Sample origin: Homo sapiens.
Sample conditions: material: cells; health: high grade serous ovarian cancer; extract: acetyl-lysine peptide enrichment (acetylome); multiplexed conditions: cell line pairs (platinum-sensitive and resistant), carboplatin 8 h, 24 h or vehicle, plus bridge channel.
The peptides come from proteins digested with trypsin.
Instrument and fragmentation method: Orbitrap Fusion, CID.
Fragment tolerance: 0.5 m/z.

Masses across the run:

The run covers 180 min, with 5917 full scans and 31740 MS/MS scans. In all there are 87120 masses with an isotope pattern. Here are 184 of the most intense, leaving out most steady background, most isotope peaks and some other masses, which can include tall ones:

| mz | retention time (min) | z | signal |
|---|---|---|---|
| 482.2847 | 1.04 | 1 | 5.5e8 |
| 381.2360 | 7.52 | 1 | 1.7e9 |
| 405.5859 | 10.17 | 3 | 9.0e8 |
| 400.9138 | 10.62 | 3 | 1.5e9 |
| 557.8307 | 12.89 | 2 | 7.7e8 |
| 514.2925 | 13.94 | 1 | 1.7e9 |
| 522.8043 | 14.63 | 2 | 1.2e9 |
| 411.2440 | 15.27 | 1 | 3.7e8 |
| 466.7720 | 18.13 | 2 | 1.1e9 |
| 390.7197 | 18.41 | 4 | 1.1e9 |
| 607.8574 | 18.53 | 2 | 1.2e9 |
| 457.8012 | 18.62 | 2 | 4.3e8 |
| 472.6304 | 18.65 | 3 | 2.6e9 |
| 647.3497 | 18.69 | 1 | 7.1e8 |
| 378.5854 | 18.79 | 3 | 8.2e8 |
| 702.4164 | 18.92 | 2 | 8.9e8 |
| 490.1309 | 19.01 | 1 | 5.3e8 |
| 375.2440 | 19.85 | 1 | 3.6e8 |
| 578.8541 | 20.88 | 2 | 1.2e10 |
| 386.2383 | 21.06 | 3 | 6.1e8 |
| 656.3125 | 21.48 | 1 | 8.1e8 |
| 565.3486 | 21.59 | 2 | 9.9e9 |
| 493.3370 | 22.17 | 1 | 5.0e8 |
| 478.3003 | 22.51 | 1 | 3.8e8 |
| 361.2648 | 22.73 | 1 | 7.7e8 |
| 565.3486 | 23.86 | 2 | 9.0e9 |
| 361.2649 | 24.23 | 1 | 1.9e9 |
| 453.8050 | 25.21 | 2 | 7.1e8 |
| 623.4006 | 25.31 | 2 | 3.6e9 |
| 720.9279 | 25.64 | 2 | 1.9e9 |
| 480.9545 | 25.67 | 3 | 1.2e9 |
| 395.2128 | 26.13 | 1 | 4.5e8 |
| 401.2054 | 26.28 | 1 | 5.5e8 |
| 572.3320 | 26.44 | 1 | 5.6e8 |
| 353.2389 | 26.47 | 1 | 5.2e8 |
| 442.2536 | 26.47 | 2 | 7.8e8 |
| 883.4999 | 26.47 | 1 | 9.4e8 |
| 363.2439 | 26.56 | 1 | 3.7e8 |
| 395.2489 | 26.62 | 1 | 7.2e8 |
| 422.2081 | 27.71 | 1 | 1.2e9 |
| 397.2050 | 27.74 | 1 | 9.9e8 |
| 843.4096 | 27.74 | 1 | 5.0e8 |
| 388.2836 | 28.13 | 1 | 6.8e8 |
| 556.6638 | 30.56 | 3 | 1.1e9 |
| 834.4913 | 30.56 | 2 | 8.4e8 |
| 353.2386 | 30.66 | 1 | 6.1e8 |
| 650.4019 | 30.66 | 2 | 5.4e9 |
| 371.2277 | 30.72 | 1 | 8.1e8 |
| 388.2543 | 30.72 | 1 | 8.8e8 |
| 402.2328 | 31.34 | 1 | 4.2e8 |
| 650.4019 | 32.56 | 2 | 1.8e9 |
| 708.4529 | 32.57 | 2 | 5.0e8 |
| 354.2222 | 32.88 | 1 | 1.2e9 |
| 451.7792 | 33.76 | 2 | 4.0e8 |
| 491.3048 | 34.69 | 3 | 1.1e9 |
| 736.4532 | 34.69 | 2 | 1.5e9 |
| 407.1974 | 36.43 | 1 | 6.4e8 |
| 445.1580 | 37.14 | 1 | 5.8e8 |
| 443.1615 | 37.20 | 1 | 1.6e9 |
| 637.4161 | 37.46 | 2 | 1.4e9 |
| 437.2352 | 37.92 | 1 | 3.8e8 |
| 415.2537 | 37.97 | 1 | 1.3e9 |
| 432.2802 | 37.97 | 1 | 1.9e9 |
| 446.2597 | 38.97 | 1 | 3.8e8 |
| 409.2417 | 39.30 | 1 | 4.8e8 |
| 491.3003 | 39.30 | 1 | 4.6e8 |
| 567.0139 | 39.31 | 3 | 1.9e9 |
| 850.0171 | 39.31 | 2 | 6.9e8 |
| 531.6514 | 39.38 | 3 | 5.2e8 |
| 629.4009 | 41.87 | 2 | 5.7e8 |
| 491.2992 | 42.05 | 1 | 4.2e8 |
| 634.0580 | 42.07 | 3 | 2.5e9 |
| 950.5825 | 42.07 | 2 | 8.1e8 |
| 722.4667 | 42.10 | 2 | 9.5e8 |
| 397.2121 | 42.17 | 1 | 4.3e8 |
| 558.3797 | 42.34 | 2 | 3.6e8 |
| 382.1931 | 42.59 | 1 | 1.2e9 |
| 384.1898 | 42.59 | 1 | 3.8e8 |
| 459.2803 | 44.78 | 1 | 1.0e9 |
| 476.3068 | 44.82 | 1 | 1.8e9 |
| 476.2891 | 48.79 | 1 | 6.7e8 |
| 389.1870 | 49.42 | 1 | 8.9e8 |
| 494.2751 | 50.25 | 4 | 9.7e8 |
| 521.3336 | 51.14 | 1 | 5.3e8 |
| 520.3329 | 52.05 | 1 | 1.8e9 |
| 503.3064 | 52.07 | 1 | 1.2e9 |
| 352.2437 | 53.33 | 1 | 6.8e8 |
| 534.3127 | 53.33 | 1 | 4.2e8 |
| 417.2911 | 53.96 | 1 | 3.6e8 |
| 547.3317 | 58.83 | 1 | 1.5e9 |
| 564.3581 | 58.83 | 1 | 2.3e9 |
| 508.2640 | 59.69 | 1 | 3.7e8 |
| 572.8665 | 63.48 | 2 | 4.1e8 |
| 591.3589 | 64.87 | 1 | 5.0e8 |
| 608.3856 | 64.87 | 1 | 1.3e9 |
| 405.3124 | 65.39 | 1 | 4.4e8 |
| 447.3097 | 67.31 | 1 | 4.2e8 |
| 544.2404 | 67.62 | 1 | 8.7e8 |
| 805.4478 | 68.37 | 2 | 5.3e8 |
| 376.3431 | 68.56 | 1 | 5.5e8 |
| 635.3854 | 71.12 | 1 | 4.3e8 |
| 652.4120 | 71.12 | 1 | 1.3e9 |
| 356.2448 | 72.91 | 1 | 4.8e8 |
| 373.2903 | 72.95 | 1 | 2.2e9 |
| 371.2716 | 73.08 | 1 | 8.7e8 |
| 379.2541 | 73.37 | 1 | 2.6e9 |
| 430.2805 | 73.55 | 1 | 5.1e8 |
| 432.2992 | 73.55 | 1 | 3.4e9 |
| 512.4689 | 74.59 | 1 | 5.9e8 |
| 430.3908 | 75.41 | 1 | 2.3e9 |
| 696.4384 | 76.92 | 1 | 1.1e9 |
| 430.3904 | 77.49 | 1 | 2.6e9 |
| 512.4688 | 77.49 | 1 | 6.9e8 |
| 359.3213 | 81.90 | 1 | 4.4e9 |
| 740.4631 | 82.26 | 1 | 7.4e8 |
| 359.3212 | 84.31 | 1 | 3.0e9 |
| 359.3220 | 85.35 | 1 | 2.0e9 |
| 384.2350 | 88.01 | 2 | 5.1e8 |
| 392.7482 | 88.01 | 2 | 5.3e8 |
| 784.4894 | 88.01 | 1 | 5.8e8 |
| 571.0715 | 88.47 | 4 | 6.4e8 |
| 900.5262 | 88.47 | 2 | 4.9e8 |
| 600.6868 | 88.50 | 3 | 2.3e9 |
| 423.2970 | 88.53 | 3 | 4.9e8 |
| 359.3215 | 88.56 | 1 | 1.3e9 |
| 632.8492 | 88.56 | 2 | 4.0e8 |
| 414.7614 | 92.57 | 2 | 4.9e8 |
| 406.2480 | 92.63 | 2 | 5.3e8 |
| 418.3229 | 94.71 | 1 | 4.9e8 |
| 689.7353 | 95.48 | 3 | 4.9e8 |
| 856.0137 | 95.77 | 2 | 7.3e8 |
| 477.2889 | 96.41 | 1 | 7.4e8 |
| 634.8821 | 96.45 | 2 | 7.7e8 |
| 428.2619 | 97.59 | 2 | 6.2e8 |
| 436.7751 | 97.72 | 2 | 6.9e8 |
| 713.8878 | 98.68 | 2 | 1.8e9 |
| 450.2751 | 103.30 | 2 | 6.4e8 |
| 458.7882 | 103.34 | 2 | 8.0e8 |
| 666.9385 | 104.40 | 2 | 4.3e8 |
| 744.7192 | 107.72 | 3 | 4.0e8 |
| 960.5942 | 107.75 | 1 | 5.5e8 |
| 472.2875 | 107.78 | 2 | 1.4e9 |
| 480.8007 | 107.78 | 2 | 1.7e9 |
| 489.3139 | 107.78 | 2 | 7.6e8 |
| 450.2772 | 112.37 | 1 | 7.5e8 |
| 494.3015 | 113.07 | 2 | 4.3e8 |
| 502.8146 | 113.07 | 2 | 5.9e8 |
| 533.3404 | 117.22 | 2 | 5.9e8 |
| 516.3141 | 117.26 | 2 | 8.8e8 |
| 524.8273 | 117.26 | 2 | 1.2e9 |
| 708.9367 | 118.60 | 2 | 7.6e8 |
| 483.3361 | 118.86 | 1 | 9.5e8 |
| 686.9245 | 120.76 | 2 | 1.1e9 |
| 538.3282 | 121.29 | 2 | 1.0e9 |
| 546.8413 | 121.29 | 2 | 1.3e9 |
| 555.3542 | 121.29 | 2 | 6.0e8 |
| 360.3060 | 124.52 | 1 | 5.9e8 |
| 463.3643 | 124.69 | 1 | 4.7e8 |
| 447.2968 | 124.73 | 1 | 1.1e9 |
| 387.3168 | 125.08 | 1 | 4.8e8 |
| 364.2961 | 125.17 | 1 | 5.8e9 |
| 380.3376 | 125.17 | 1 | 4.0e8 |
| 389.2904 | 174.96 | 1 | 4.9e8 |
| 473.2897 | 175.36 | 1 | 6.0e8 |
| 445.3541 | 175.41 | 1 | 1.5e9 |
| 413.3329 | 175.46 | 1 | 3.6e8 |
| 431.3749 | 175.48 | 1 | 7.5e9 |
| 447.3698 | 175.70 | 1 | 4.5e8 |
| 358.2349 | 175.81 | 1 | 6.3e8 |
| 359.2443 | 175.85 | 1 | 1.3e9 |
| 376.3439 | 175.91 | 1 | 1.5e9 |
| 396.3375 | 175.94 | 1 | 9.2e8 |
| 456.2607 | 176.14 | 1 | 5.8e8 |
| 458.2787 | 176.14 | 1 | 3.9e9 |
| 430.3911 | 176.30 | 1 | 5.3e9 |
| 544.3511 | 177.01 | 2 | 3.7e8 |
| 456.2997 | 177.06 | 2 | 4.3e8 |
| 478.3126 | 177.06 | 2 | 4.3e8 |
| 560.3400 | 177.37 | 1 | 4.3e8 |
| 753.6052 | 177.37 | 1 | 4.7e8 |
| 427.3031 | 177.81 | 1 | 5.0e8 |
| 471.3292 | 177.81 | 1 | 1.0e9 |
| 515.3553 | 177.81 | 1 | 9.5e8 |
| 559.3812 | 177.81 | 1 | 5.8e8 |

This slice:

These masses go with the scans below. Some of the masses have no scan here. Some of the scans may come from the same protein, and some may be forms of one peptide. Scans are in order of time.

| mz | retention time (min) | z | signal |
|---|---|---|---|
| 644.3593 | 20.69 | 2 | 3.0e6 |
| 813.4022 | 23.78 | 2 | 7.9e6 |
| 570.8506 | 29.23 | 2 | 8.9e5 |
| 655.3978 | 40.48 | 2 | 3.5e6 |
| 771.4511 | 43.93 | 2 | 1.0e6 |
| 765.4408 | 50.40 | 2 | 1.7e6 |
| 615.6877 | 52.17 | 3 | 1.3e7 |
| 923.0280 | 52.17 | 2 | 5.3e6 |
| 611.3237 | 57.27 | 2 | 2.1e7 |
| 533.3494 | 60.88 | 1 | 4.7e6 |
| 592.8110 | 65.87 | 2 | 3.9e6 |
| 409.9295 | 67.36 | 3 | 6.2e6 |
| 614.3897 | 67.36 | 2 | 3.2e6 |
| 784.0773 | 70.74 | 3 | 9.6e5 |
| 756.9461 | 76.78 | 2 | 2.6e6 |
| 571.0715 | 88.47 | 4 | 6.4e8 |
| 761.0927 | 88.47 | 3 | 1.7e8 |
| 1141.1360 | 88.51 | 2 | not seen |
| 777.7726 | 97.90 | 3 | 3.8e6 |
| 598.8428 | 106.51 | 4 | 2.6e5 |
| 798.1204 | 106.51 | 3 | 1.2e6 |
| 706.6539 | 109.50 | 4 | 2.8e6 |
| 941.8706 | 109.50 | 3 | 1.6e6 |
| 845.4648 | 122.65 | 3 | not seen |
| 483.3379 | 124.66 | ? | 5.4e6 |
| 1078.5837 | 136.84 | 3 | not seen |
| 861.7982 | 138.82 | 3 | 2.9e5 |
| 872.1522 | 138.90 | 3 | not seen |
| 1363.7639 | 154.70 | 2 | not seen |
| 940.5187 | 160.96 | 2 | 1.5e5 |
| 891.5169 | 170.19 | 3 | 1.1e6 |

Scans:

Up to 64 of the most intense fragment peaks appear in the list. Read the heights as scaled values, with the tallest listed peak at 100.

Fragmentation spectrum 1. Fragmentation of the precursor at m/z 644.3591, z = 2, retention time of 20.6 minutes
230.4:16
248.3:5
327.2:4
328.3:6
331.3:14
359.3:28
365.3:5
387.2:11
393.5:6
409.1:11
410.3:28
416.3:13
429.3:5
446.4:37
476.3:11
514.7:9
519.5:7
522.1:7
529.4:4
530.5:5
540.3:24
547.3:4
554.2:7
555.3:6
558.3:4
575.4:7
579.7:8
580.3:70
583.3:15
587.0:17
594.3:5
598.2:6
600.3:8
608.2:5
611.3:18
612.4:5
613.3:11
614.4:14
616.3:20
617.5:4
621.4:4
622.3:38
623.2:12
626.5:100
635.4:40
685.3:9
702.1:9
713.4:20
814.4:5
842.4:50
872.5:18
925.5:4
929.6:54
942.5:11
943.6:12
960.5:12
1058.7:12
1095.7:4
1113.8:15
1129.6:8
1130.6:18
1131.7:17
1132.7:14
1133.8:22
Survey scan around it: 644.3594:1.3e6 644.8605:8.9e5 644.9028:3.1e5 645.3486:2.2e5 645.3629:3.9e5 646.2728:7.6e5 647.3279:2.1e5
Candidate: [TMT6plex]-EGPTVETK[Acetyl]R 99%
Source protein: Uncharacterized protein KIAA1143 (KIAA1143, Q96AT1)
Explained peaks: {"446.4": "y(3)", "575.4": "y(4)", "872.5": "y(7)", "929.6": "y(8)", "359.3": "b(1)", "416.3": "b(2)", "614.4": "b(4)", "713.4": "b(5)", "842.4": "b(6)", "943.6": "b(7)", "1113.8": "b(8)", "327.2": "y(2)-H2O", "328.3": "y(2)-NH3", "429.3": "y(3)-NH3", "558.3": "y(4)-NH3", "925.5": "b(7)-H2O", "1095.7": "b(8)-H2O", "331.3": "a(1)", "814.4": "a(6)", "635.4": "precursor-H2O 2+"}

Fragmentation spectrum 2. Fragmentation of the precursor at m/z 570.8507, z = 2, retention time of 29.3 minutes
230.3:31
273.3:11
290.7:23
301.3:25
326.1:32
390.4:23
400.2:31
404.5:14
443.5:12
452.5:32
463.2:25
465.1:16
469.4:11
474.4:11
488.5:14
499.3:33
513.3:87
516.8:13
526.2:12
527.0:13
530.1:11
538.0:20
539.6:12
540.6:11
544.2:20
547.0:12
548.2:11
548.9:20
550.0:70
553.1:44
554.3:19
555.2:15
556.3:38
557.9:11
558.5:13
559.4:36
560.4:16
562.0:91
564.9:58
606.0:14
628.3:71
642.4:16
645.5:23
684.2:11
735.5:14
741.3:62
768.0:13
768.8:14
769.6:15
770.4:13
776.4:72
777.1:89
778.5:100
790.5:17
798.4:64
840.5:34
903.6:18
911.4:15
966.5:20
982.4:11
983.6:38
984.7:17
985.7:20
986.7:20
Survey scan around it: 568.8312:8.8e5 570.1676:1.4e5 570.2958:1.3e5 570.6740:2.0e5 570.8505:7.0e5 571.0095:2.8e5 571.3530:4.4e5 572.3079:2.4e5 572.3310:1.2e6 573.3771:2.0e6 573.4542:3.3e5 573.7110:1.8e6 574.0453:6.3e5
Candidate: [TMT6plex]-AVVEK[Acetyl]PAR 99%
Source protein: Pre-mRNA-splicing factor ATP-dependent RNA helicase DHX16 (DHX16, O60231)
Explained peaks: {"513.3": "y(4)", "642.4": "y(5)", "741.3": "y(6)", "840.5": "y(7)", "301.3": "b(1)", "400.2": "b(2)", "499.3": "b(3)", "628.3": "b(4)", "798.4": "b(5)", "966.5": "b(7)", "562.0": "precursor-H2O 2+"}

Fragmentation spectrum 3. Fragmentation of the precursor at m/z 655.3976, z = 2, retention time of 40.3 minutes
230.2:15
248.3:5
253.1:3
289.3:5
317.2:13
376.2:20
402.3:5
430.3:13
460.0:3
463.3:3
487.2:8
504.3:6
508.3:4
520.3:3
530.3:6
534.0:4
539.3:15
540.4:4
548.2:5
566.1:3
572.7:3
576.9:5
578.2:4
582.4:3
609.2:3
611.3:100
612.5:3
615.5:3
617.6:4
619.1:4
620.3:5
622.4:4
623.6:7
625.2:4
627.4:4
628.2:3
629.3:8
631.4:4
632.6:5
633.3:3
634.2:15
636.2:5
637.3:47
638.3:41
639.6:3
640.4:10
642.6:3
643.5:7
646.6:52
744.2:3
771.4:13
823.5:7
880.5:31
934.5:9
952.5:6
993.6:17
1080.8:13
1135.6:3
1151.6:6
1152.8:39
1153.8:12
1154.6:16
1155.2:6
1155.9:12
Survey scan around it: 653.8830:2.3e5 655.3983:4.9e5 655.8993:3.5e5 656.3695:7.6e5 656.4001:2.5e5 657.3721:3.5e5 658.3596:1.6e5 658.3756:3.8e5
Candidate: [TMT6plex]-SLGK[Acetyl]NYK[TMT6plex] 70%
Source protein: Transcription cofactor vestigial-like protein 4 (VGLL4, Q14135), if the peptide is right
Explained peaks: {"376.2": "y(1)", "539.3": "y(2)", "823.5": "y(4)", "880.5": "y(5)", "993.6": "y(6)", "317.2": "b(1)", "430.3": "b(2)", "487.2": "b(3)", "771.4": "b(5)", "934.5": "b(6)", "640.4": "b(4)-NH3", "289.3": "a(1)", "402.3": "a(2)", "646.6": "precursor-H2O 2+", "540.4": "y(2) iso1"}

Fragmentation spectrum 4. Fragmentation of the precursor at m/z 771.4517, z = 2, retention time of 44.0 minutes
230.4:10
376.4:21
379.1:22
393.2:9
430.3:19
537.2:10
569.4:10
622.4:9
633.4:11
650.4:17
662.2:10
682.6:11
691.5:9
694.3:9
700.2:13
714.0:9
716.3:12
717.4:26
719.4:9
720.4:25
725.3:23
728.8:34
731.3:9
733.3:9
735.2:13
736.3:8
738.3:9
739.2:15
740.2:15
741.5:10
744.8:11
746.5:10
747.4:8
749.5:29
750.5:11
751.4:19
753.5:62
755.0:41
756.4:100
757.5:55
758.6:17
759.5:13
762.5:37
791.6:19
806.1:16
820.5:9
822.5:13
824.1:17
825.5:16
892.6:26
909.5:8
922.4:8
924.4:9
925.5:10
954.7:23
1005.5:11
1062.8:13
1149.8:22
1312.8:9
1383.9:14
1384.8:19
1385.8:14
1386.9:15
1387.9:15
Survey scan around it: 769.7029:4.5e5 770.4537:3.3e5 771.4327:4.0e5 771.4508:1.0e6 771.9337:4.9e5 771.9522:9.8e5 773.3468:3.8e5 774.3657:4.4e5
Candidate: [TMT6plex]-YSGLTASSK[Acetyl]K[TMT6plex] 99%
Source protein: Uncharacterized protein KIAA1143 (KIAA1143, Q96AT1)
Explained peaks: {"376.4": "y(1)", "633.4": "y(3)", "720.4": "y(4)", "791.6": "y(5)", "892.6": "y(6)", "1005.5": "y(7)", "1062.8": "y(8)", "1149.8": "y(9)", "393.2": "b(1)", "537.2": "b(3)", "650.4": "b(4)", "751.4": "b(5)", "822.5": "b(6)", "909.5": "b(7)", "622.4": "a(4)", "762.5": "precursor-H2O 2+"}

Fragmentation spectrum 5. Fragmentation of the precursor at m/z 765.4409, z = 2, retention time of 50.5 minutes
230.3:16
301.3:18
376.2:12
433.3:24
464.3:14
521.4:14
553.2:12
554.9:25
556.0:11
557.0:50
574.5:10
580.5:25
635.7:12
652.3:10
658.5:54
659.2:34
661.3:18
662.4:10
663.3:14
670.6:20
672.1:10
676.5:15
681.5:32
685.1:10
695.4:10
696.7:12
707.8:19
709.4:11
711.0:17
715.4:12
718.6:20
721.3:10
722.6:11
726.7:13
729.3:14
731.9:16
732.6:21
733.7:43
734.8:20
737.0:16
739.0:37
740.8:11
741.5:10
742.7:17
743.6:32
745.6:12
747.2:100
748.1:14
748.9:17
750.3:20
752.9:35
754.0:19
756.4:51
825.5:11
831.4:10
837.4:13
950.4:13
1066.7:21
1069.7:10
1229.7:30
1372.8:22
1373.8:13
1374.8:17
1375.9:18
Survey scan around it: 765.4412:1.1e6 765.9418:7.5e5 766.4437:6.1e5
Candidate: [TMT6plex]-AYGASK[Acetyl]TFGK[TMT6plex] 99%
Source protein: Replication protein A 70 kDa DNA-binding subunit (RPA1, P27694)
Explained peaks: {"376.2": "y(1)", "433.3": "y(2)", "580.5": "y(3)", "681.5": "y(4)", "1066.7": "y(8)", "1229.7": "y(9)", "301.3": "b(1)", "464.3": "b(2)", "521.4": "b(3)", "661.3": "b(5)-H2O", "831.4": "b(6)-H2O", "1069.7": "a(8)", "756.4": "precursor-H2O 2+", "662.4": "b(5)-H2O iso1"}

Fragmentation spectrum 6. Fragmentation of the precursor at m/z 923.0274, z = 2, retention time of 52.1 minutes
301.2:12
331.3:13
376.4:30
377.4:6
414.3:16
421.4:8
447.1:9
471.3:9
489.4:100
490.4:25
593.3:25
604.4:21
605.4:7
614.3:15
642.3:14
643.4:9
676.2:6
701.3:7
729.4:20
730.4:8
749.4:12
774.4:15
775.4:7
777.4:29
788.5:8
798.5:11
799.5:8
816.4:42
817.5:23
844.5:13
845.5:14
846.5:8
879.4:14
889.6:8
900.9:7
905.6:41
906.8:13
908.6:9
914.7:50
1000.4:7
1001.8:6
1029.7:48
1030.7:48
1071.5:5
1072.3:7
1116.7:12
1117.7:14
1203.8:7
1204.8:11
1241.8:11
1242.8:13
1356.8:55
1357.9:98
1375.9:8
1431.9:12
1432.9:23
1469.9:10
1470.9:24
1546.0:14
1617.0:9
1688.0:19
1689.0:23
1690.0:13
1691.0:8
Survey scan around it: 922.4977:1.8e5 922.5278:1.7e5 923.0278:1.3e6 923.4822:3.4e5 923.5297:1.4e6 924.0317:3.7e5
Candidate: [TMT6plex]-ALGGNSSPSAK[Acetyl]DIK[TMT6plex] 99%
Source protein: Large ribosomal subunit protein P2 (RPLP2, P05387)
Explained peaks: {"376.4": "y(1)", "489.4": "y(2)", "604.4": "y(3)", "774.4": "y(4)", "845.5": "y(5)", "1029.7": "y(7)", "1116.7": "y(8)", "1203.8": "y(9)", "1431.9": "y(12)", "301.2": "b(1)", "414.3": "b(2)", "471.3": "b(3)", "642.3": "b(5)", "729.4": "b(6)", "816.4": "b(7)", "1000.4": "b(9)", "1071.5": "b(10)", "1241.8": "b(11)", "1356.8": "b(12)", "1469.9": "b(13)", "798.5": "b(7)-H2O", "614.3": "a(5)", "701.3": "a(6)", "788.5": "a(7)", "377.4": "y(1) iso1", "490.4": "y(2) iso1", "605.4": "y(3) iso1", "730.4": "b(6) iso1", "775.4": "y(4) iso1", "817.5": "b(7) iso1", "846.5": "y(5) iso1"}

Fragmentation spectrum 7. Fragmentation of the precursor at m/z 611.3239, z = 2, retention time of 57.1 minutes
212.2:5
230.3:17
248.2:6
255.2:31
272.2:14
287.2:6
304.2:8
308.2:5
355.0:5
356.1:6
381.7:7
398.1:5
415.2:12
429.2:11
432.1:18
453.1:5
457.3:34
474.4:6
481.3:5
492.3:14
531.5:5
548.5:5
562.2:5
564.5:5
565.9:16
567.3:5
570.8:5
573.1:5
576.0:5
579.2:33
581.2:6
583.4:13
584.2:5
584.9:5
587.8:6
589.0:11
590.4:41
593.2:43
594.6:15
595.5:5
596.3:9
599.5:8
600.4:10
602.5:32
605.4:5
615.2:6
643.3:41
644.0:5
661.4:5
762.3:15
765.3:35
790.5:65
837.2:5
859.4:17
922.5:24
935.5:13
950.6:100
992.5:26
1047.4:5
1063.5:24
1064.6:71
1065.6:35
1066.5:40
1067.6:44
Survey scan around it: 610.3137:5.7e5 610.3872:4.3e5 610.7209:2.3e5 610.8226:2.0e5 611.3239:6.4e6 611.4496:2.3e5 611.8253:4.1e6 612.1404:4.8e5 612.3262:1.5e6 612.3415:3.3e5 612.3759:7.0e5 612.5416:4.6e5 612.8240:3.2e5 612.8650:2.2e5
Candidate: [TMT6plex]-GK[Acetyl]WFC[Carbamidomethyl]PR 99%
Source protein: Inhibitor of growth protein 4 (ING4, Q9UNL4) (or a close relative)
Explained peaks: {"272.2": "y(2)", "432.1": "y(3)", "579.2": "y(4)", "765.3": "y(5)", "935.5": "y(6)", "287.2": "b(1)", "457.3": "b(2)", "643.3": "b(3)", "790.5": "b(4)", "950.6": "b(5)", "1047.4": "b(6)", "415.2": "y(3)-NH3", "562.2": "y(4)-NH3", "429.2": "a(2)", "615.2": "a(3)", "922.5": "a(5)", "602.5": "precursor-H2O 2+"}

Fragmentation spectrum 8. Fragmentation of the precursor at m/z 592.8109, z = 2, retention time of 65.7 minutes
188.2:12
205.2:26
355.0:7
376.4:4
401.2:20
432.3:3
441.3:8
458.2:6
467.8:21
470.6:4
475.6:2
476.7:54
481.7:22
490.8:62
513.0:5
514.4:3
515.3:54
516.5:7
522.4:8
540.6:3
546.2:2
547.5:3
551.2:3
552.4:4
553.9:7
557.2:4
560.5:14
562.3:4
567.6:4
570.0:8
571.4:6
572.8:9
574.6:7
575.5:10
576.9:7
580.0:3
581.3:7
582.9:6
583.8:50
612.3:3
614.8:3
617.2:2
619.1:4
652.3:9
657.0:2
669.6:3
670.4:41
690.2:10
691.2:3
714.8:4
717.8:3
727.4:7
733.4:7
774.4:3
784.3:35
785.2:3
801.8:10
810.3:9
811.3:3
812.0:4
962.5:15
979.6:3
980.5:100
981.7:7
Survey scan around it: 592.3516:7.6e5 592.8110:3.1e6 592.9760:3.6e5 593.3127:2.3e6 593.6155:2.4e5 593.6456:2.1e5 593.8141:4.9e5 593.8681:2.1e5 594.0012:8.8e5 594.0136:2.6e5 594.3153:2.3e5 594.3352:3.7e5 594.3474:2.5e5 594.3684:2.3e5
Candidate: [TMT6plex]-DLPDNPER 80%
Source protein: Zinc finger protein RFP (TRIM27, P14373) (or a close relative), if the peptide is right
Explained peaks: {"401.2": "y(3)", "515.3": "y(4)", "727.4": "y(6)", "458.2": "b(2)", "670.4": "b(4)", "784.3": "b(5)", "612.3": "y(5)-H2O", "652.3": "b(4)-H2O", "583.8": "precursor-H2O 2+", "516.5": "y(4) iso1", "785.2": "b(5) iso1"}

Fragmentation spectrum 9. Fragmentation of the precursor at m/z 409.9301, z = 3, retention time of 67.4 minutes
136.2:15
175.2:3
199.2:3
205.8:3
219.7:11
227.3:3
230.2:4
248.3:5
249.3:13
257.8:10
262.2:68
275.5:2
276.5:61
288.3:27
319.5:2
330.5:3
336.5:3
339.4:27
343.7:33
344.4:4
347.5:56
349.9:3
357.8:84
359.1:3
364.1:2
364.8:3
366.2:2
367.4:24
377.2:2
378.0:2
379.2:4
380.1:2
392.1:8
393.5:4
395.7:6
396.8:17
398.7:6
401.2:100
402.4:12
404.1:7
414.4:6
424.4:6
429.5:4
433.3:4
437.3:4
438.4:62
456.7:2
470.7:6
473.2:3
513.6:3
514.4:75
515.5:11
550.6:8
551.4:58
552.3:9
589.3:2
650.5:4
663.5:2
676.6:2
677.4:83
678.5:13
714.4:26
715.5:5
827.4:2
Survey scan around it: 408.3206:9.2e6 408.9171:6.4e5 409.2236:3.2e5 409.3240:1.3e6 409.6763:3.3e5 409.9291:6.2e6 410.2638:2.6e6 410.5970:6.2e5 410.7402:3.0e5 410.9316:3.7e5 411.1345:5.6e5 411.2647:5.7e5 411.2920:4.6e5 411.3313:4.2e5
Candidate: [TMT6plex]-HALYLIIR 99%
Source protein: Integrin beta-1-binding protein 1 (ITGB1BP1, O14713)
Explained peaks: {"175.2": "y(1)", "288.3": "y(2)", "401.2": "y(3)", "514.4": "y(4)", "257.8": "y(4) 2+", "677.4": "y(5)", "339.4": "y(5) 2+", "367.4": "b(1)", "438.4": "b(2)", "219.7": "b(2) 2+", "551.4": "b(3)", "276.5": "b(3) 2+", "714.4": "b(4)", "357.8": "b(4) 2+", "827.4": "b(5)", "414.4": "b(5) 2+", "136.2": "immonium Y", "515.5": "y(4) iso1", "552.3": "b(3) iso1", "678.5": "y(5) iso1", "715.5": "b(4) iso1"}

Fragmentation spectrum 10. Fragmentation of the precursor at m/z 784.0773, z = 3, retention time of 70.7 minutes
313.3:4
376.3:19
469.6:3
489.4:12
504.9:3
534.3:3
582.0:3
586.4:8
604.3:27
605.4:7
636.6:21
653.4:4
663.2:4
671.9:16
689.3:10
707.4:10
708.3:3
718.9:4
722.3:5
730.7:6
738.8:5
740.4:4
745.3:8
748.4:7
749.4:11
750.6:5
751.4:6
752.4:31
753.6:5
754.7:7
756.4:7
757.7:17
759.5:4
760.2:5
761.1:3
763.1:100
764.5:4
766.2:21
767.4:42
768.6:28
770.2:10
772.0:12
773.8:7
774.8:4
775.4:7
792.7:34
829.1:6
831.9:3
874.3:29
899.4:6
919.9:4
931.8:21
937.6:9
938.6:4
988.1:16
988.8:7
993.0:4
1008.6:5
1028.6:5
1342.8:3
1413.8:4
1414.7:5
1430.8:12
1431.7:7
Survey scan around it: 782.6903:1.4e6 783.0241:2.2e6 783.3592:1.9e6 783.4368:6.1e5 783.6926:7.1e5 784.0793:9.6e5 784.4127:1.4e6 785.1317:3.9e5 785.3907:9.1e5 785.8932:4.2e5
Candidate: [TMT6plex]-SENEPIENEAAK[Acetyl]YDLK[TMT6plex] 99%
Source protein: Succinate--CoA ligase [GDP-forming] subunit beta, mitochondrial (SUCLG2, Q96I99)
Explained peaks: {"376.3": "y(1)", "489.4": "y(2)", "604.3": "y(3)", "767.4": "y(4)", "937.6": "y(5)", "504.9": "y(6) 2+", "689.3": "b(4)", "899.4": "b(6)", "1028.6": "b(7)", "636.6": "b(9) 2+", "1342.8": "b(10)", "671.9": "b(10) 2+", "1413.8": "b(11)", "707.4": "b(11) 2+", "792.7": "b(12) 2+", "874.3": "b(13) 2+", "931.8": "b(14) 2+", "988.1": "b(15) 2+", "586.4": "y(3)-H2O", "749.4": "y(4)-H2O", "605.4": "y(3) iso1", "750.6": "y(4)-H2O iso1", "938.6": "y(5) iso1"}

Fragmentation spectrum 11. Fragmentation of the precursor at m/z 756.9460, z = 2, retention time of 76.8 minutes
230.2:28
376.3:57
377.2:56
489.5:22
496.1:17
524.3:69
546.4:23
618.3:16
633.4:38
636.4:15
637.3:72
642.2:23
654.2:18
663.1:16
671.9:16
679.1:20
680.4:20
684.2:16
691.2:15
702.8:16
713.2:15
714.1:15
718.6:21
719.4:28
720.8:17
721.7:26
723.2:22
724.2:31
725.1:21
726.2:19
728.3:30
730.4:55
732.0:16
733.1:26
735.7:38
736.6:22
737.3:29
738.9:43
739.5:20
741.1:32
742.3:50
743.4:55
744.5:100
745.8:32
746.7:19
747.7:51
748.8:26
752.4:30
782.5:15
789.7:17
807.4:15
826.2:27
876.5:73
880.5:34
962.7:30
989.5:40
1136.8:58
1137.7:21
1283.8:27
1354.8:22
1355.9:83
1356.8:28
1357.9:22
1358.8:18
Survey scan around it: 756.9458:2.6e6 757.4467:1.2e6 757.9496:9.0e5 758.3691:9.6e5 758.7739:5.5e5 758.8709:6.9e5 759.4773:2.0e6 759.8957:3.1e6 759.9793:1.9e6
Candidate: [TMT6plex]-FFIDQSK[Acetyl]K[TMT6plex] 99%
Source protein: Heat shock protein 75 kDa, mitochondrial (TRAP1, Q12931)
Explained peaks: {"376.3": "y(1)", "546.4": "y(2)", "633.4": "y(3)", "876.5": "y(5)", "989.5": "y(6)", "1136.8": "y(7)", "524.3": "b(2)", "637.3": "b(3)", "752.4": "b(4)", "880.5": "b(5)", "747.7": "precursor-H2O 2+", "1137.7": "y(7) iso1"}

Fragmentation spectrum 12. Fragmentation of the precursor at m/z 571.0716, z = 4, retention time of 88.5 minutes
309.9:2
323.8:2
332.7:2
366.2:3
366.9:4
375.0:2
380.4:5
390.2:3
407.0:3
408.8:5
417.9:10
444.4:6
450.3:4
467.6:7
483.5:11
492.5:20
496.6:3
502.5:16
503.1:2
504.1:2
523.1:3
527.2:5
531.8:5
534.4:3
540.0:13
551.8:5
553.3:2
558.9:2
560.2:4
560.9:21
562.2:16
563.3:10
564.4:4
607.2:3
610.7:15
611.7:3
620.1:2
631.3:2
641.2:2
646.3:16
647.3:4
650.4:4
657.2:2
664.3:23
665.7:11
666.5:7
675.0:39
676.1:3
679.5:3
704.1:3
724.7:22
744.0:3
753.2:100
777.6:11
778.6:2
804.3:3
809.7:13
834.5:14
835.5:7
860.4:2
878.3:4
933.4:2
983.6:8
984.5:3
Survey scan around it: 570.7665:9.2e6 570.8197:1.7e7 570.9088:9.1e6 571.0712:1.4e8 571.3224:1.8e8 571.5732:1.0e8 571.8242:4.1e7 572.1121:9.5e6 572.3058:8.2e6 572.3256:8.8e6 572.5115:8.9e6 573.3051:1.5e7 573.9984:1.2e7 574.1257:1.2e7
Candidate: [TMT6plex]-YVATLGVEVHPLVFHTNR 99%
Source protein: GTP-binding nuclear protein Ran (RAN, P62826)
Explained peaks: {"390.2": "y(3)", "527.2": "y(4)", "983.6": "y(8)", "560.9": "y(9) 2+", "610.7": "y(10) 2+", "675.0": "y(11) 2+", "724.7": "y(12) 2+", "753.2": "y(13) 2+", "502.5": "y(13) 3+", "809.7": "y(14) 2+", "664.3": "b(4)", "777.6": "b(5)", "834.5": "b(6)", "417.9": "b(6) 2+", "646.3": "b(4)-H2O", "492.5": "b(2) or y(8) 2+", "647.3": "b(4)-H2O iso1", "778.6": "b(5) iso1", "835.5": "b(6) iso1", "984.5": "y(8) iso1"}

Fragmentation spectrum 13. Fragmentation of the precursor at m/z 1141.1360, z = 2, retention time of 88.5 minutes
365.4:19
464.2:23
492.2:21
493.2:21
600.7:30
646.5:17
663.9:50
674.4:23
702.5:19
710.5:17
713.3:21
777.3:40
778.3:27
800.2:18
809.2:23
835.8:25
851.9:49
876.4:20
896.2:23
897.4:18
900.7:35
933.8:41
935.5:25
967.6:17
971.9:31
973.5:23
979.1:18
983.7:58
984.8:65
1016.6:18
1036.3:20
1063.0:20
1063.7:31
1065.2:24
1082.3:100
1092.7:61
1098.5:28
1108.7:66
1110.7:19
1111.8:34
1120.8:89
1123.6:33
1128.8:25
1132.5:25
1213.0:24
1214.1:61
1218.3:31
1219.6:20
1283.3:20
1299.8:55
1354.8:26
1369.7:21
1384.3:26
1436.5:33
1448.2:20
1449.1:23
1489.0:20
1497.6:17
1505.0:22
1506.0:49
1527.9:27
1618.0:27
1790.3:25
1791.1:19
Candidate: [TMT6plex]-YVATLGVEVHPLVFHTNR 99%
Source protein: GTP-binding nuclear protein Ran (RAN, P62826)
Explained peaks: {"674.4": "y(5)", "983.7": "y(8)", "1120.8": "y(9)", "1505.0": "y(13)", "1618.0": "y(14)", "933.8": "b(7)", "646.5": "b(4)-H2O", "365.4": "a(1)", "1132.5": "precursor-H2O 2+"}

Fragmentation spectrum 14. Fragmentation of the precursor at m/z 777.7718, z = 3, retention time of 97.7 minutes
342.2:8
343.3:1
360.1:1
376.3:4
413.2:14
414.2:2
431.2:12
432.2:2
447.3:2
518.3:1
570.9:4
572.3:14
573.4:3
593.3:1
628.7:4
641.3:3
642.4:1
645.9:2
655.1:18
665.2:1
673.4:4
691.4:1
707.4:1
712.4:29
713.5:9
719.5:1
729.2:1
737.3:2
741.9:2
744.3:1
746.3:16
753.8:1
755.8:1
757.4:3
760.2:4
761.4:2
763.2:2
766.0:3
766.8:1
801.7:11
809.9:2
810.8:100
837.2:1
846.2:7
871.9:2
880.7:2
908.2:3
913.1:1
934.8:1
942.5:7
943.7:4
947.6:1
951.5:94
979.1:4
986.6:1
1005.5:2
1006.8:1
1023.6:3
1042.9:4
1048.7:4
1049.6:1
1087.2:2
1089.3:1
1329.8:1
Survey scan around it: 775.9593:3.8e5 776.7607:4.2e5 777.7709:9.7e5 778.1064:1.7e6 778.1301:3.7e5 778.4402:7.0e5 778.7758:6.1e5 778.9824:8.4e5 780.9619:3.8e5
Candidate: [Acetyl]-SETAPLAPTIPAPAEK[Acetyl]TPVK[TMT6plex] 99%
Source protein: Histone H1.3 (H1-3, P16402)
Explained peaks: {"376.3": "y(1)", "572.3": "y(3)", "673.4": "y(4)", "570.9": "y(8) 2+", "655.1": "y(10) 2+", "810.8": "y(13) 2+", "846.2": "y(14) 2+", "951.5": "y(16) 2+", "431.2": "b(4)", "641.3": "b(6)", "712.4": "b(7)", "1023.6": "b(10)", "801.7": "y(13)-H2O 2+", "342.2": "b(3)-H2O", "413.2": "b(4)-H2O", "1005.5": "b(10)-H2O", "414.2": "b(4)-H2O iso1", "432.2": "b(4) iso1", "573.4": "y(3) iso1", "642.4": "b(6) iso1", "713.5": "b(7) iso1"}

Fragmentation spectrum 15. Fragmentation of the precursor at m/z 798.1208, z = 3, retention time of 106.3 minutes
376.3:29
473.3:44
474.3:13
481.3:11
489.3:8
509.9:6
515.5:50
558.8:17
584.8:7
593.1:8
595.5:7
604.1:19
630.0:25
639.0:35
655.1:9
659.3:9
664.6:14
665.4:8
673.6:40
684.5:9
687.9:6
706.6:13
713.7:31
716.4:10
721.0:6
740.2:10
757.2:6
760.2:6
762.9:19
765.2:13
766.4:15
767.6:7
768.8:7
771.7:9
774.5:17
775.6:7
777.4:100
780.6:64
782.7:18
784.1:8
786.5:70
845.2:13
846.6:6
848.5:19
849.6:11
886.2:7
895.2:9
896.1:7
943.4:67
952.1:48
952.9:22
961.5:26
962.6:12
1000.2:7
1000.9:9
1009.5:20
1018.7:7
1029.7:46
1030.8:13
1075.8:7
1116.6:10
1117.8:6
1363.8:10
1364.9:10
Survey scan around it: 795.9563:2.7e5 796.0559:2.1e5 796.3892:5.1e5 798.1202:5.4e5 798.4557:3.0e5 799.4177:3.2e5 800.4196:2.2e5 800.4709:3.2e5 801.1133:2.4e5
Against scan 6, this peptide measures about 547.30 Da heavier. Recurring here: scan 6's y(1), y(2), y(4), y(7) and y(8). Shifted by that mass: that scan's b(1) to 848.5 (b(6) here), b(2) to 961.5 (b(7) here), b(3) to 1018.7 (b(8) here), b(7) to 1363.8 (b(12) here).
Candidate: [TMT6plex]-SYLLAALGGNSSPSAK[Acetyl]DIK[TMT6plex] 99%
Source protein: Large ribosomal subunit protein P2 (RPLP2, P05387)
Explained peaks: {"376.3": "y(1)", "489.3": "y(2)", "774.5": "y(4)", "1029.7": "y(7)", "1116.6": "y(8)", "558.8": "y(8) 2+", "659.3": "y(10) 2+", "687.9": "y(11) 2+", "716.4": "y(12) 2+", "777.4": "b(5)", "848.5": "b(6)", "961.5": "b(7)", "481.3": "b(7) 2+", "1018.7": "b(8)", "1075.8": "b(9)", "595.5": "b(10) 2+", "639.0": "b(11) 2+", "1363.8": "b(12)", "895.2": "b(16) 2+", "1009.5": "b(18) 2+", "630.0": "b(11)-H2O 2+", "673.6": "b(12)-H2O 2+", "1000.2": "b(18)-H2O 2+", "515.5": "y(7) 2+ or y(13) 3+", "775.6": "y(4) iso1", "849.6": "b(6) iso1", "962.6": "b(7) iso1", "1030.8": "y(7) iso1", "1117.8": "y(8) iso1", "1364.9": "b(12) iso1"}

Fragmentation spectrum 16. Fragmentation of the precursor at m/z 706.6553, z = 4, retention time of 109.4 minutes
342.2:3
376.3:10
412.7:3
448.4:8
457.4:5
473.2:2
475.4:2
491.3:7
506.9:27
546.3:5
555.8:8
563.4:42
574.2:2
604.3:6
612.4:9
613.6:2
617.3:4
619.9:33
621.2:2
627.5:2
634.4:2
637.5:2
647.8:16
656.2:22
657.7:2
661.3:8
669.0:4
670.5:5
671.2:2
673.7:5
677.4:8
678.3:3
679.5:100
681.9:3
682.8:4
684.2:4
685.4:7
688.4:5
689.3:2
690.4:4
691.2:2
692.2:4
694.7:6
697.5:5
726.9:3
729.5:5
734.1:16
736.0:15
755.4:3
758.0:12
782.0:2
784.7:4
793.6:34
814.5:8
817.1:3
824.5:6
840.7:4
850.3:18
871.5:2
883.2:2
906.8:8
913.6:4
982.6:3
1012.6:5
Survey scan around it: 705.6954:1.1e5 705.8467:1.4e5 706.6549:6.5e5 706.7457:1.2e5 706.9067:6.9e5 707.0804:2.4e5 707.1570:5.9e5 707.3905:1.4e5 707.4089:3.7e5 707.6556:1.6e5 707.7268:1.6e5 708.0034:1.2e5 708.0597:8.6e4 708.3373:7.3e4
Candidate: [TMT6plex]-LVGQGASAVLLDLPNSGGEAQAK[Acetyl]K[TMT6plex] 99%
Source protein: 3-hydroxyacyl-CoA dehydrogenase type-2 (HSD17B10, Q99714)
Explained peaks: {"376.3": "y(1)", "546.3": "y(2)", "617.3": "y(3)", "679.5": "y(11) 2+", "736.0": "y(12) 2+", "793.6": "y(13) 2+", "850.3": "y(14) 2+", "906.8": "y(15) 2+", "627.5": "b(4)", "755.4": "b(6)", "913.6": "b(8)", "1012.6": "b(9)", "506.9": "b(9) 2+", "563.4": "b(10) 2+", "619.9": "b(11) 2+", "677.4": "b(12) 2+", "734.1": "b(13) 2+", "824.5": "b(7)-H2O"}

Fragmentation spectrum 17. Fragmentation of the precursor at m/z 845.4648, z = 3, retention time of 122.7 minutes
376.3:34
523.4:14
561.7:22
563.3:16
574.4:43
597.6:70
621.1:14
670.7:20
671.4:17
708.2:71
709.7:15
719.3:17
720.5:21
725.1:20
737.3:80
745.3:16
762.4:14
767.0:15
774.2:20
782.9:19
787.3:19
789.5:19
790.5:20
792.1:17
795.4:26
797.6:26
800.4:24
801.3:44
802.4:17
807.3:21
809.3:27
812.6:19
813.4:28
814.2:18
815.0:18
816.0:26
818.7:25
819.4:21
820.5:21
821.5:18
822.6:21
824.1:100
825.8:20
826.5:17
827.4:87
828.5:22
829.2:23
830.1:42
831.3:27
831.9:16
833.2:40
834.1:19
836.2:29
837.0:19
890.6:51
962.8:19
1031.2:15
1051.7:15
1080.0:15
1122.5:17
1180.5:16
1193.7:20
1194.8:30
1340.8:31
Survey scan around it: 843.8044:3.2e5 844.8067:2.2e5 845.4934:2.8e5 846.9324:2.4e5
Candidate: [TMT6plex]-YSDLTTLVAFPSSSVYPTK[TMT6plex] 99%
Source protein: DNA replication licensing factor MCM3 (MCM3, P25205)
Explained peaks: {"376.3": "y(1)", "574.4": "y(3)", "737.3": "y(4)", "813.4": "y(13) 2+", "708.2": "b(4)", "809.3": "b(5)", "1122.5": "b(8)", "1193.7": "b(9)", "1340.8": "b(10)", "1080.0": "b(18) 2+", "819.4": "y(5)-NH3", "797.6": "b(13)-H2O 2+", "890.6": "b(15)-H2O 2+", "597.6": "y(9) 2+ or b(9) 2+", "671.4": "y(10) 2+ or b(10) 2+", "719.3": "b(11) 2+ or y(4)-H2O"}

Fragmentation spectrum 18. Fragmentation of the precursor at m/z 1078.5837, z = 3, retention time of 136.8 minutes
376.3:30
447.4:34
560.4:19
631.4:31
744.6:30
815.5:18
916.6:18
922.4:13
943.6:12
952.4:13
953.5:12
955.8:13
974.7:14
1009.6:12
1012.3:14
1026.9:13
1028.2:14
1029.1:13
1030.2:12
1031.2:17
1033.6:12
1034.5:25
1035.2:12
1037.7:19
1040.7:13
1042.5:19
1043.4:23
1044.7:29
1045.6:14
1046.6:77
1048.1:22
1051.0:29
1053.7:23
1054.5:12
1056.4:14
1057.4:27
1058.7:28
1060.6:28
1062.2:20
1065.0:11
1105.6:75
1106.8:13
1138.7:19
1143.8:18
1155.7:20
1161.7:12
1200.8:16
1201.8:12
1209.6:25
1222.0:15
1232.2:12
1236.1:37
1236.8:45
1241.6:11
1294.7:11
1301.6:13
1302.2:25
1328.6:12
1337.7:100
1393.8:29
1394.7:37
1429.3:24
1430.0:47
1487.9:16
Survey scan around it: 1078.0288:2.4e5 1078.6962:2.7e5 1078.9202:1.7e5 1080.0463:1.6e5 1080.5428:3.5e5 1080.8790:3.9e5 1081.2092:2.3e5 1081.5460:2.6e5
Candidate: [TMT6plex]-LGNNC[Carbamidomethyl]VFAPADVTSEK[Acetyl]DVQTALALAK[TMT6plex] selected as M+1 99%
Source protein: 3-hydroxyacyl-CoA dehydrogenase type-2 (HSD17B10, Q99714)
Explained peaks: {"376.3": "y(1)", "447.4": "y(2)", "560.4": "y(3)", "631.4": "y(4)", "744.6": "y(5)", "815.5": "y(6)", "916.6": "y(7)", "1044.7": "y(8)", "1143.8": "y(9)", "1034.5": "b(7)", "1105.6": "b(8)", "1487.9": "b(12)", "1209.6": "b(20) 2+", "1301.6": "b(22) 2+", "1393.8": "b(24) 2+", "1429.3": "b(25) 2+", "1200.8": "b(20)-H2O 2+", "1236.1": "b(21)-H2O 2+"}

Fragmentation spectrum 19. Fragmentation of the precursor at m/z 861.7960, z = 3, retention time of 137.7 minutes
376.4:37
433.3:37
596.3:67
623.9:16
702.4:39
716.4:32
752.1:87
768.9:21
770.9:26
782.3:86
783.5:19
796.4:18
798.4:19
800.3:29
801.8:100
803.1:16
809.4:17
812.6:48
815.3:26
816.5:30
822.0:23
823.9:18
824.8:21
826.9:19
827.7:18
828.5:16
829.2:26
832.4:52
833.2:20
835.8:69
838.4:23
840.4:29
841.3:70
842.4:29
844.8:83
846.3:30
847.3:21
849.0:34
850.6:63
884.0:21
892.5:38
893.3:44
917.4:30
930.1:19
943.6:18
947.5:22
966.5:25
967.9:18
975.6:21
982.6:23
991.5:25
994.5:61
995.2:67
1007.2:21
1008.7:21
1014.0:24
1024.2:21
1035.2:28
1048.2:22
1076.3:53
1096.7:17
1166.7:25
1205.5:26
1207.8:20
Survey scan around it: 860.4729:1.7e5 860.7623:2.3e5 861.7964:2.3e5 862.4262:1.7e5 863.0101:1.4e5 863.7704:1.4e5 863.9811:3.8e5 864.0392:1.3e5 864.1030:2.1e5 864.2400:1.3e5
Candidate: [TMT6plex]-GGVTSAPQNGFWAVSLWYGK[TMT6plex] 90%
Source protein: Zinc finger protein RFP (TRIM27, P14373)
Explained peaks: {"376.4": "y(1)", "433.3": "y(2)", "596.3": "y(3)", "782.3": "y(4)", "982.6": "y(6)", "829.2": "y(12) 2+", "893.3": "y(13) 2+", "702.4": "b(6)", "716.4": "b(12) 2+", "752.1": "b(13) 2+", "801.8": "b(14) 2+", "844.8": "b(15) 2+", "994.5": "b(17) 2+", "1076.3": "b(18) 2+", "783.5": "y(4) iso1"}

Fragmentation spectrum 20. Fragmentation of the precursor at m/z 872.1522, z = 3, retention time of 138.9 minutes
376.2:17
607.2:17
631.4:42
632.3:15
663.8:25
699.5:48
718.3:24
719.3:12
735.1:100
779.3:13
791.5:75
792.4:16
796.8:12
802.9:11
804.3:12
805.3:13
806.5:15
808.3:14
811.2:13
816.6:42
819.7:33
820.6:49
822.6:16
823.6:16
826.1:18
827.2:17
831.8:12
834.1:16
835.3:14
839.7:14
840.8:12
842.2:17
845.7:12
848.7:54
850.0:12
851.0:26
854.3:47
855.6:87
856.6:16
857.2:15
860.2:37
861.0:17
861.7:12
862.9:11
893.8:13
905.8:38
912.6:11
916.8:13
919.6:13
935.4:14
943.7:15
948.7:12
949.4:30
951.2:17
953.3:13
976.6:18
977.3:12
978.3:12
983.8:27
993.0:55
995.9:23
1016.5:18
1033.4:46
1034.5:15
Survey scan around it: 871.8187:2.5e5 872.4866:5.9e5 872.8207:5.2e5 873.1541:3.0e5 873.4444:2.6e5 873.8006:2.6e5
Candidate: [TMT6plex]-MRYVASYLLAALGGNSSPSAK[TMT6plex] 99%
Source protein: Large ribosomal subunit protein P2 (RPLP2, P05387)
Explained peaks: {"376.2": "y(1)", "631.4": "y(4)", "718.3": "y(5)", "805.3": "y(6)", "976.6": "y(8)", "1033.4": "y(9)", "779.3": "b(4)", "607.2": "b(8) 2+", "663.8": "b(9) 2+", "699.5": "b(10) 2+", "735.1": "b(11) 2+", "791.5": "b(12) 2+", "819.7": "b(13) 2+", "848.7": "b(14) 2+", "905.8": "b(15) 2+", "993.0": "b(17) 2+", "1016.5": "y(9)-NH3", "839.7": "y(15) 2+ or b(14)-H2O 2+", "632.3": "y(4) iso1", "719.3": "y(5) iso1", "1034.5": "y(9) iso1"}

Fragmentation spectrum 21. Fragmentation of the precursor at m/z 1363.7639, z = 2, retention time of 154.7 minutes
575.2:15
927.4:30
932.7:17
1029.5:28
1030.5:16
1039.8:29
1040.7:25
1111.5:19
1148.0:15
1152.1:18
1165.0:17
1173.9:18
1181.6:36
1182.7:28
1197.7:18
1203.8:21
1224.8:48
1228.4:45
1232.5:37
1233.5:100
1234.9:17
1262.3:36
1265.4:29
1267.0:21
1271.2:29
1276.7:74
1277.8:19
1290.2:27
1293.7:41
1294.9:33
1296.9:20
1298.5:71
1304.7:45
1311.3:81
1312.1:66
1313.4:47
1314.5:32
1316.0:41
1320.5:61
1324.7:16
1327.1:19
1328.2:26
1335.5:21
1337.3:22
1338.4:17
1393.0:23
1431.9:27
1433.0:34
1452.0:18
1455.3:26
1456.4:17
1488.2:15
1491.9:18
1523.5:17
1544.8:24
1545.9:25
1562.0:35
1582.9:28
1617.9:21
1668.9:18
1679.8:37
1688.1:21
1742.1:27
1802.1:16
Candidate: [TMT6plex]-YVASYLLAALGGNSSPSAK[Acetyl]DIK[TMT6plex] selected as M+1 70%
Source protein: Large ribosomal subunit protein P2 (RPLP2, P05387), if the peptide is right
Explained peaks: {"932.7": "y(6)", "1029.5": "y(7)", "1203.8": "y(9)", "1431.9": "y(12)", "1544.8": "y(13)", "1039.8": "b(7)", "1181.6": "b(9)", "1276.7": "b(10)-H2O", "1668.9": "y(15)-H2O or a(15)", "1030.5": "y(7) iso1", "1182.7": "b(9) iso1", "1277.8": "b(10)-H2O iso1", "1545.9": "y(13) iso1"}

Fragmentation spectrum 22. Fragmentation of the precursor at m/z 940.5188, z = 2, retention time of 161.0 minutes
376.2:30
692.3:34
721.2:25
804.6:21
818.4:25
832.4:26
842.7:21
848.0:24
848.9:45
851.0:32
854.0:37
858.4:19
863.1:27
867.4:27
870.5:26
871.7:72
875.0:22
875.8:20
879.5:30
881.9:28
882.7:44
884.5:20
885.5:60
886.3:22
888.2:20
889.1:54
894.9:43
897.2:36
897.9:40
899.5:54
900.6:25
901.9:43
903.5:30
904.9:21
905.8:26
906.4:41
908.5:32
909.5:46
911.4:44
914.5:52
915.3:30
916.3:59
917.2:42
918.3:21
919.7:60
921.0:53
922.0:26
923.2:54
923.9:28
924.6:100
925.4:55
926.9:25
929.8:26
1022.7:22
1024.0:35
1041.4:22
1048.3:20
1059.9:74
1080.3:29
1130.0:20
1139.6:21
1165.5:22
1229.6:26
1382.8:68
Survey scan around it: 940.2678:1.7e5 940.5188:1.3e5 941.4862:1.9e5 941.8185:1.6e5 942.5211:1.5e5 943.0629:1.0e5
Candidate: unassigned

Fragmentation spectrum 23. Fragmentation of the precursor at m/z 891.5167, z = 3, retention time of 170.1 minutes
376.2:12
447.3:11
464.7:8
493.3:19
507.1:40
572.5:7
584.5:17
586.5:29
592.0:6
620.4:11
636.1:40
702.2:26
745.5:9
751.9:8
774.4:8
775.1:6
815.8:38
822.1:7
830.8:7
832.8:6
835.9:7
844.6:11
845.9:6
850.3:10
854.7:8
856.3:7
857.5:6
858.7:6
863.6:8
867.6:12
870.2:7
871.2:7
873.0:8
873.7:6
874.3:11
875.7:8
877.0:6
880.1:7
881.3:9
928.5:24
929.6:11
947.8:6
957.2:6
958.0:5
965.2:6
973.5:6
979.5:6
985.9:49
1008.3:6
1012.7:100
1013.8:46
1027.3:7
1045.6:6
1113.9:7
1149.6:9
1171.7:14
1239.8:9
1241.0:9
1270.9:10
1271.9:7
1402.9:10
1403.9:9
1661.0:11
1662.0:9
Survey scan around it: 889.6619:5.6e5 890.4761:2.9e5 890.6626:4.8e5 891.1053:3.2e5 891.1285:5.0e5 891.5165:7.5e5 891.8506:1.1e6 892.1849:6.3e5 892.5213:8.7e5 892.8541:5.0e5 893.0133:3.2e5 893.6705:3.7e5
Candidate: [TMT6plex]-TAATAGIIGWVYGGIPAFIHAK[TMT6plex] 99%
Source protein: Complex I assembly factor TIMMDC1, mitochondrial (TIMMDC1, Q9NPL8)
Explained peaks: {"376.2": "y(1)", "447.3": "y(2)", "584.5": "y(3)", "844.6": "y(5)", "1012.7": "y(7)", "507.1": "y(7) 2+", "592.0": "y(9) 2+", "1239.8": "y(10)", "1402.9": "y(11)", "702.2": "y(11) 2+", "873.0": "y(14) 2+", "985.9": "y(16) 2+", "815.8": "b(7)", "928.5": "b(8)", "493.3": "b(9) 2+", "586.5": "b(10) 2+", "1270.9": "b(11)", "636.1": "b(11) 2+", "774.4": "b(14) 2+", "1661.0": "b(15)", "1113.9": "b(20) 2+", "1149.6": "b(21) 2+", "822.1": "b(15)-H2O 2+", "620.4": "y(10) 2+ or y(15) 3+", "1171.7": "b(10) or y(21) 2+", "1013.8": "y(7) iso1", "1271.9": "b(11) iso1", "1403.9": "y(11) iso1", "1662.0": "b(15) iso1"}

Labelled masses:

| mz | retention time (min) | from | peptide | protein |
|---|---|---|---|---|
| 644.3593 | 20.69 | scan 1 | [TMT6plex]-EGPTVETK[Acetyl]R | KIAA1143 |
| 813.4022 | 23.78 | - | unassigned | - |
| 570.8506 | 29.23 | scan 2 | [TMT6plex]-AVVEK[Acetyl]PAR | DHX16 |
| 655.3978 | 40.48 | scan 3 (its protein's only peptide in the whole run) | [TMT6plex]-SLGK[Acetyl]NYK[TMT6plex] (uncertain) | VGLL4, if the peptide is right (rests on one peptide) |
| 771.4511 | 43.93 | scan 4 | [TMT6plex]-YSGLTASSK[Acetyl]K[TMT6plex] | KIAA1143 |
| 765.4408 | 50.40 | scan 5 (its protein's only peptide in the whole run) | [TMT6plex]-AYGASK[Acetyl]TFGK[TMT6plex] | RPA1 (rests on one peptide) |
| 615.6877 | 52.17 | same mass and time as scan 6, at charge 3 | [TMT6plex]-ALGGNSSPSAK[Acetyl]DIK[TMT6plex] | RPLP2 |
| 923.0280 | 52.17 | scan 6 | [TMT6plex]-ALGGNSSPSAK[Acetyl]DIK[TMT6plex] | RPLP2 |
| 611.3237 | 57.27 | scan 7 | [TMT6plex]-GK[Acetyl]WFC[Carbamidomethyl]PR | ING4 (or a close relative) |
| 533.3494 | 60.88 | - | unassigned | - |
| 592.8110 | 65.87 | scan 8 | [TMT6plex]-DLPDNPER (uncertain) | TRIM27 (or a close relative), if the peptide is right |
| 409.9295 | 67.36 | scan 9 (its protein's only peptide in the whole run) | [TMT6plex]-HALYLIIR | ITGB1BP1 (rests on one peptide) |
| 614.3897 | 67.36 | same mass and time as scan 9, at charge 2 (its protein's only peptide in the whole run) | [TMT6plex]-HALYLIIR | ITGB1BP1 (rests on one peptide) |
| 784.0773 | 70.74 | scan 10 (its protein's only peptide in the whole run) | [TMT6plex]-SENEPIENEAAK[Acetyl]YDLK[TMT6plex] | SUCLG2 (rests on one peptide) |
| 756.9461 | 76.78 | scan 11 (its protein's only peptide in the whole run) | [TMT6plex]-FFIDQSK[Acetyl]K[TMT6plex] | TRAP1 (rests on one peptide) |
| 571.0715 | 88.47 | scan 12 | [TMT6plex]-YVATLGVEVHPLVFHTNR | RAN |
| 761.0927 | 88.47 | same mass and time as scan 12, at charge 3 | [TMT6plex]-YVATLGVEVHPLVFHTNR | RAN |
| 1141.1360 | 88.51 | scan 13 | [TMT6plex]-YVATLGVEVHPLVFHTNR | RAN |
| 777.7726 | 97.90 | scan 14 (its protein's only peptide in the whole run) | [Acetyl]-SETAPLAPTIPAPAEK[Acetyl]TPVK[TMT6plex] | H1-3 (rests on one peptide) |
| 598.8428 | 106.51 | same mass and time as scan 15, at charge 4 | [TMT6plex]-SYLLAALGGNSSPSAK[Acetyl]DIK[TMT6plex] | RPLP2 |
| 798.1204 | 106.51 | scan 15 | [TMT6plex]-SYLLAALGGNSSPSAK[Acetyl]DIK[TMT6plex] | RPLP2 |
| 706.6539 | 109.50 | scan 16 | [TMT6plex]-LVGQGASAVLLDLPNSGGEAQAK[Acetyl]K[TMT6plex] | HSD17B10 |
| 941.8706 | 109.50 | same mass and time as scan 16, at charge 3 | [TMT6plex]-LVGQGASAVLLDLPNSGGEAQAK[Acetyl]K[TMT6plex] | HSD17B10 |
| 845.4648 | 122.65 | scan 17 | [TMT6plex]-YSDLTTLVAFPSSSVYPTK[TMT6plex] | MCM3 |
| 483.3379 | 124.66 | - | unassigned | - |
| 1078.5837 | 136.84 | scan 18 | [TMT6plex]-LGNNC[Carbamidomethyl]VFAPADVTSEK[Acetyl]DVQTALALAK[TMT6plex] selected as M+1 | HSD17B10 |
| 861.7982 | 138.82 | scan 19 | [TMT6plex]-GGVTSAPQNGFWAVSLWYGK[TMT6plex] | TRIM27 |
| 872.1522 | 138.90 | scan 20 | [TMT6plex]-MRYVASYLLAALGGNSSPSAK[TMT6plex] | RPLP2 |
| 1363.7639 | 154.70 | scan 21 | [TMT6plex]-YVASYLLAALGGNSSPSAK[Acetyl]DIK[TMT6plex] selected as M+1 (uncertain) | RPLP2, if the peptide is right |
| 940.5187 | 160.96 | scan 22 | unassigned | - |
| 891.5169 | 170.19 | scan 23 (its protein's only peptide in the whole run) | [TMT6plex]-TAATAGIIGWVYGGIPAFIHAK[TMT6plex] | TIMMDC1 (rests on one peptide) |

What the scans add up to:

- Scans 1 and 4: 2 peptides of Uncharacterized protein KIAA1143 (KIAA1143, Q96AT1). These scans cover residues 29-37 and 109-118 of its 154 residues.
- Scans 6, 15 and 20: 3 peptides of Large ribosomal subunit protein P2 (RPLP2, P05387). These scans cover residues 1-24 of its 115 residues. Scan 21 may belong here too.
- Scans 16 and 18: 2 peptides of 3-hydroxyacyl-CoA dehydrogenase type-2 (HSD17B10, Q99714). These scans cover residues 30-79 of its 261 residues.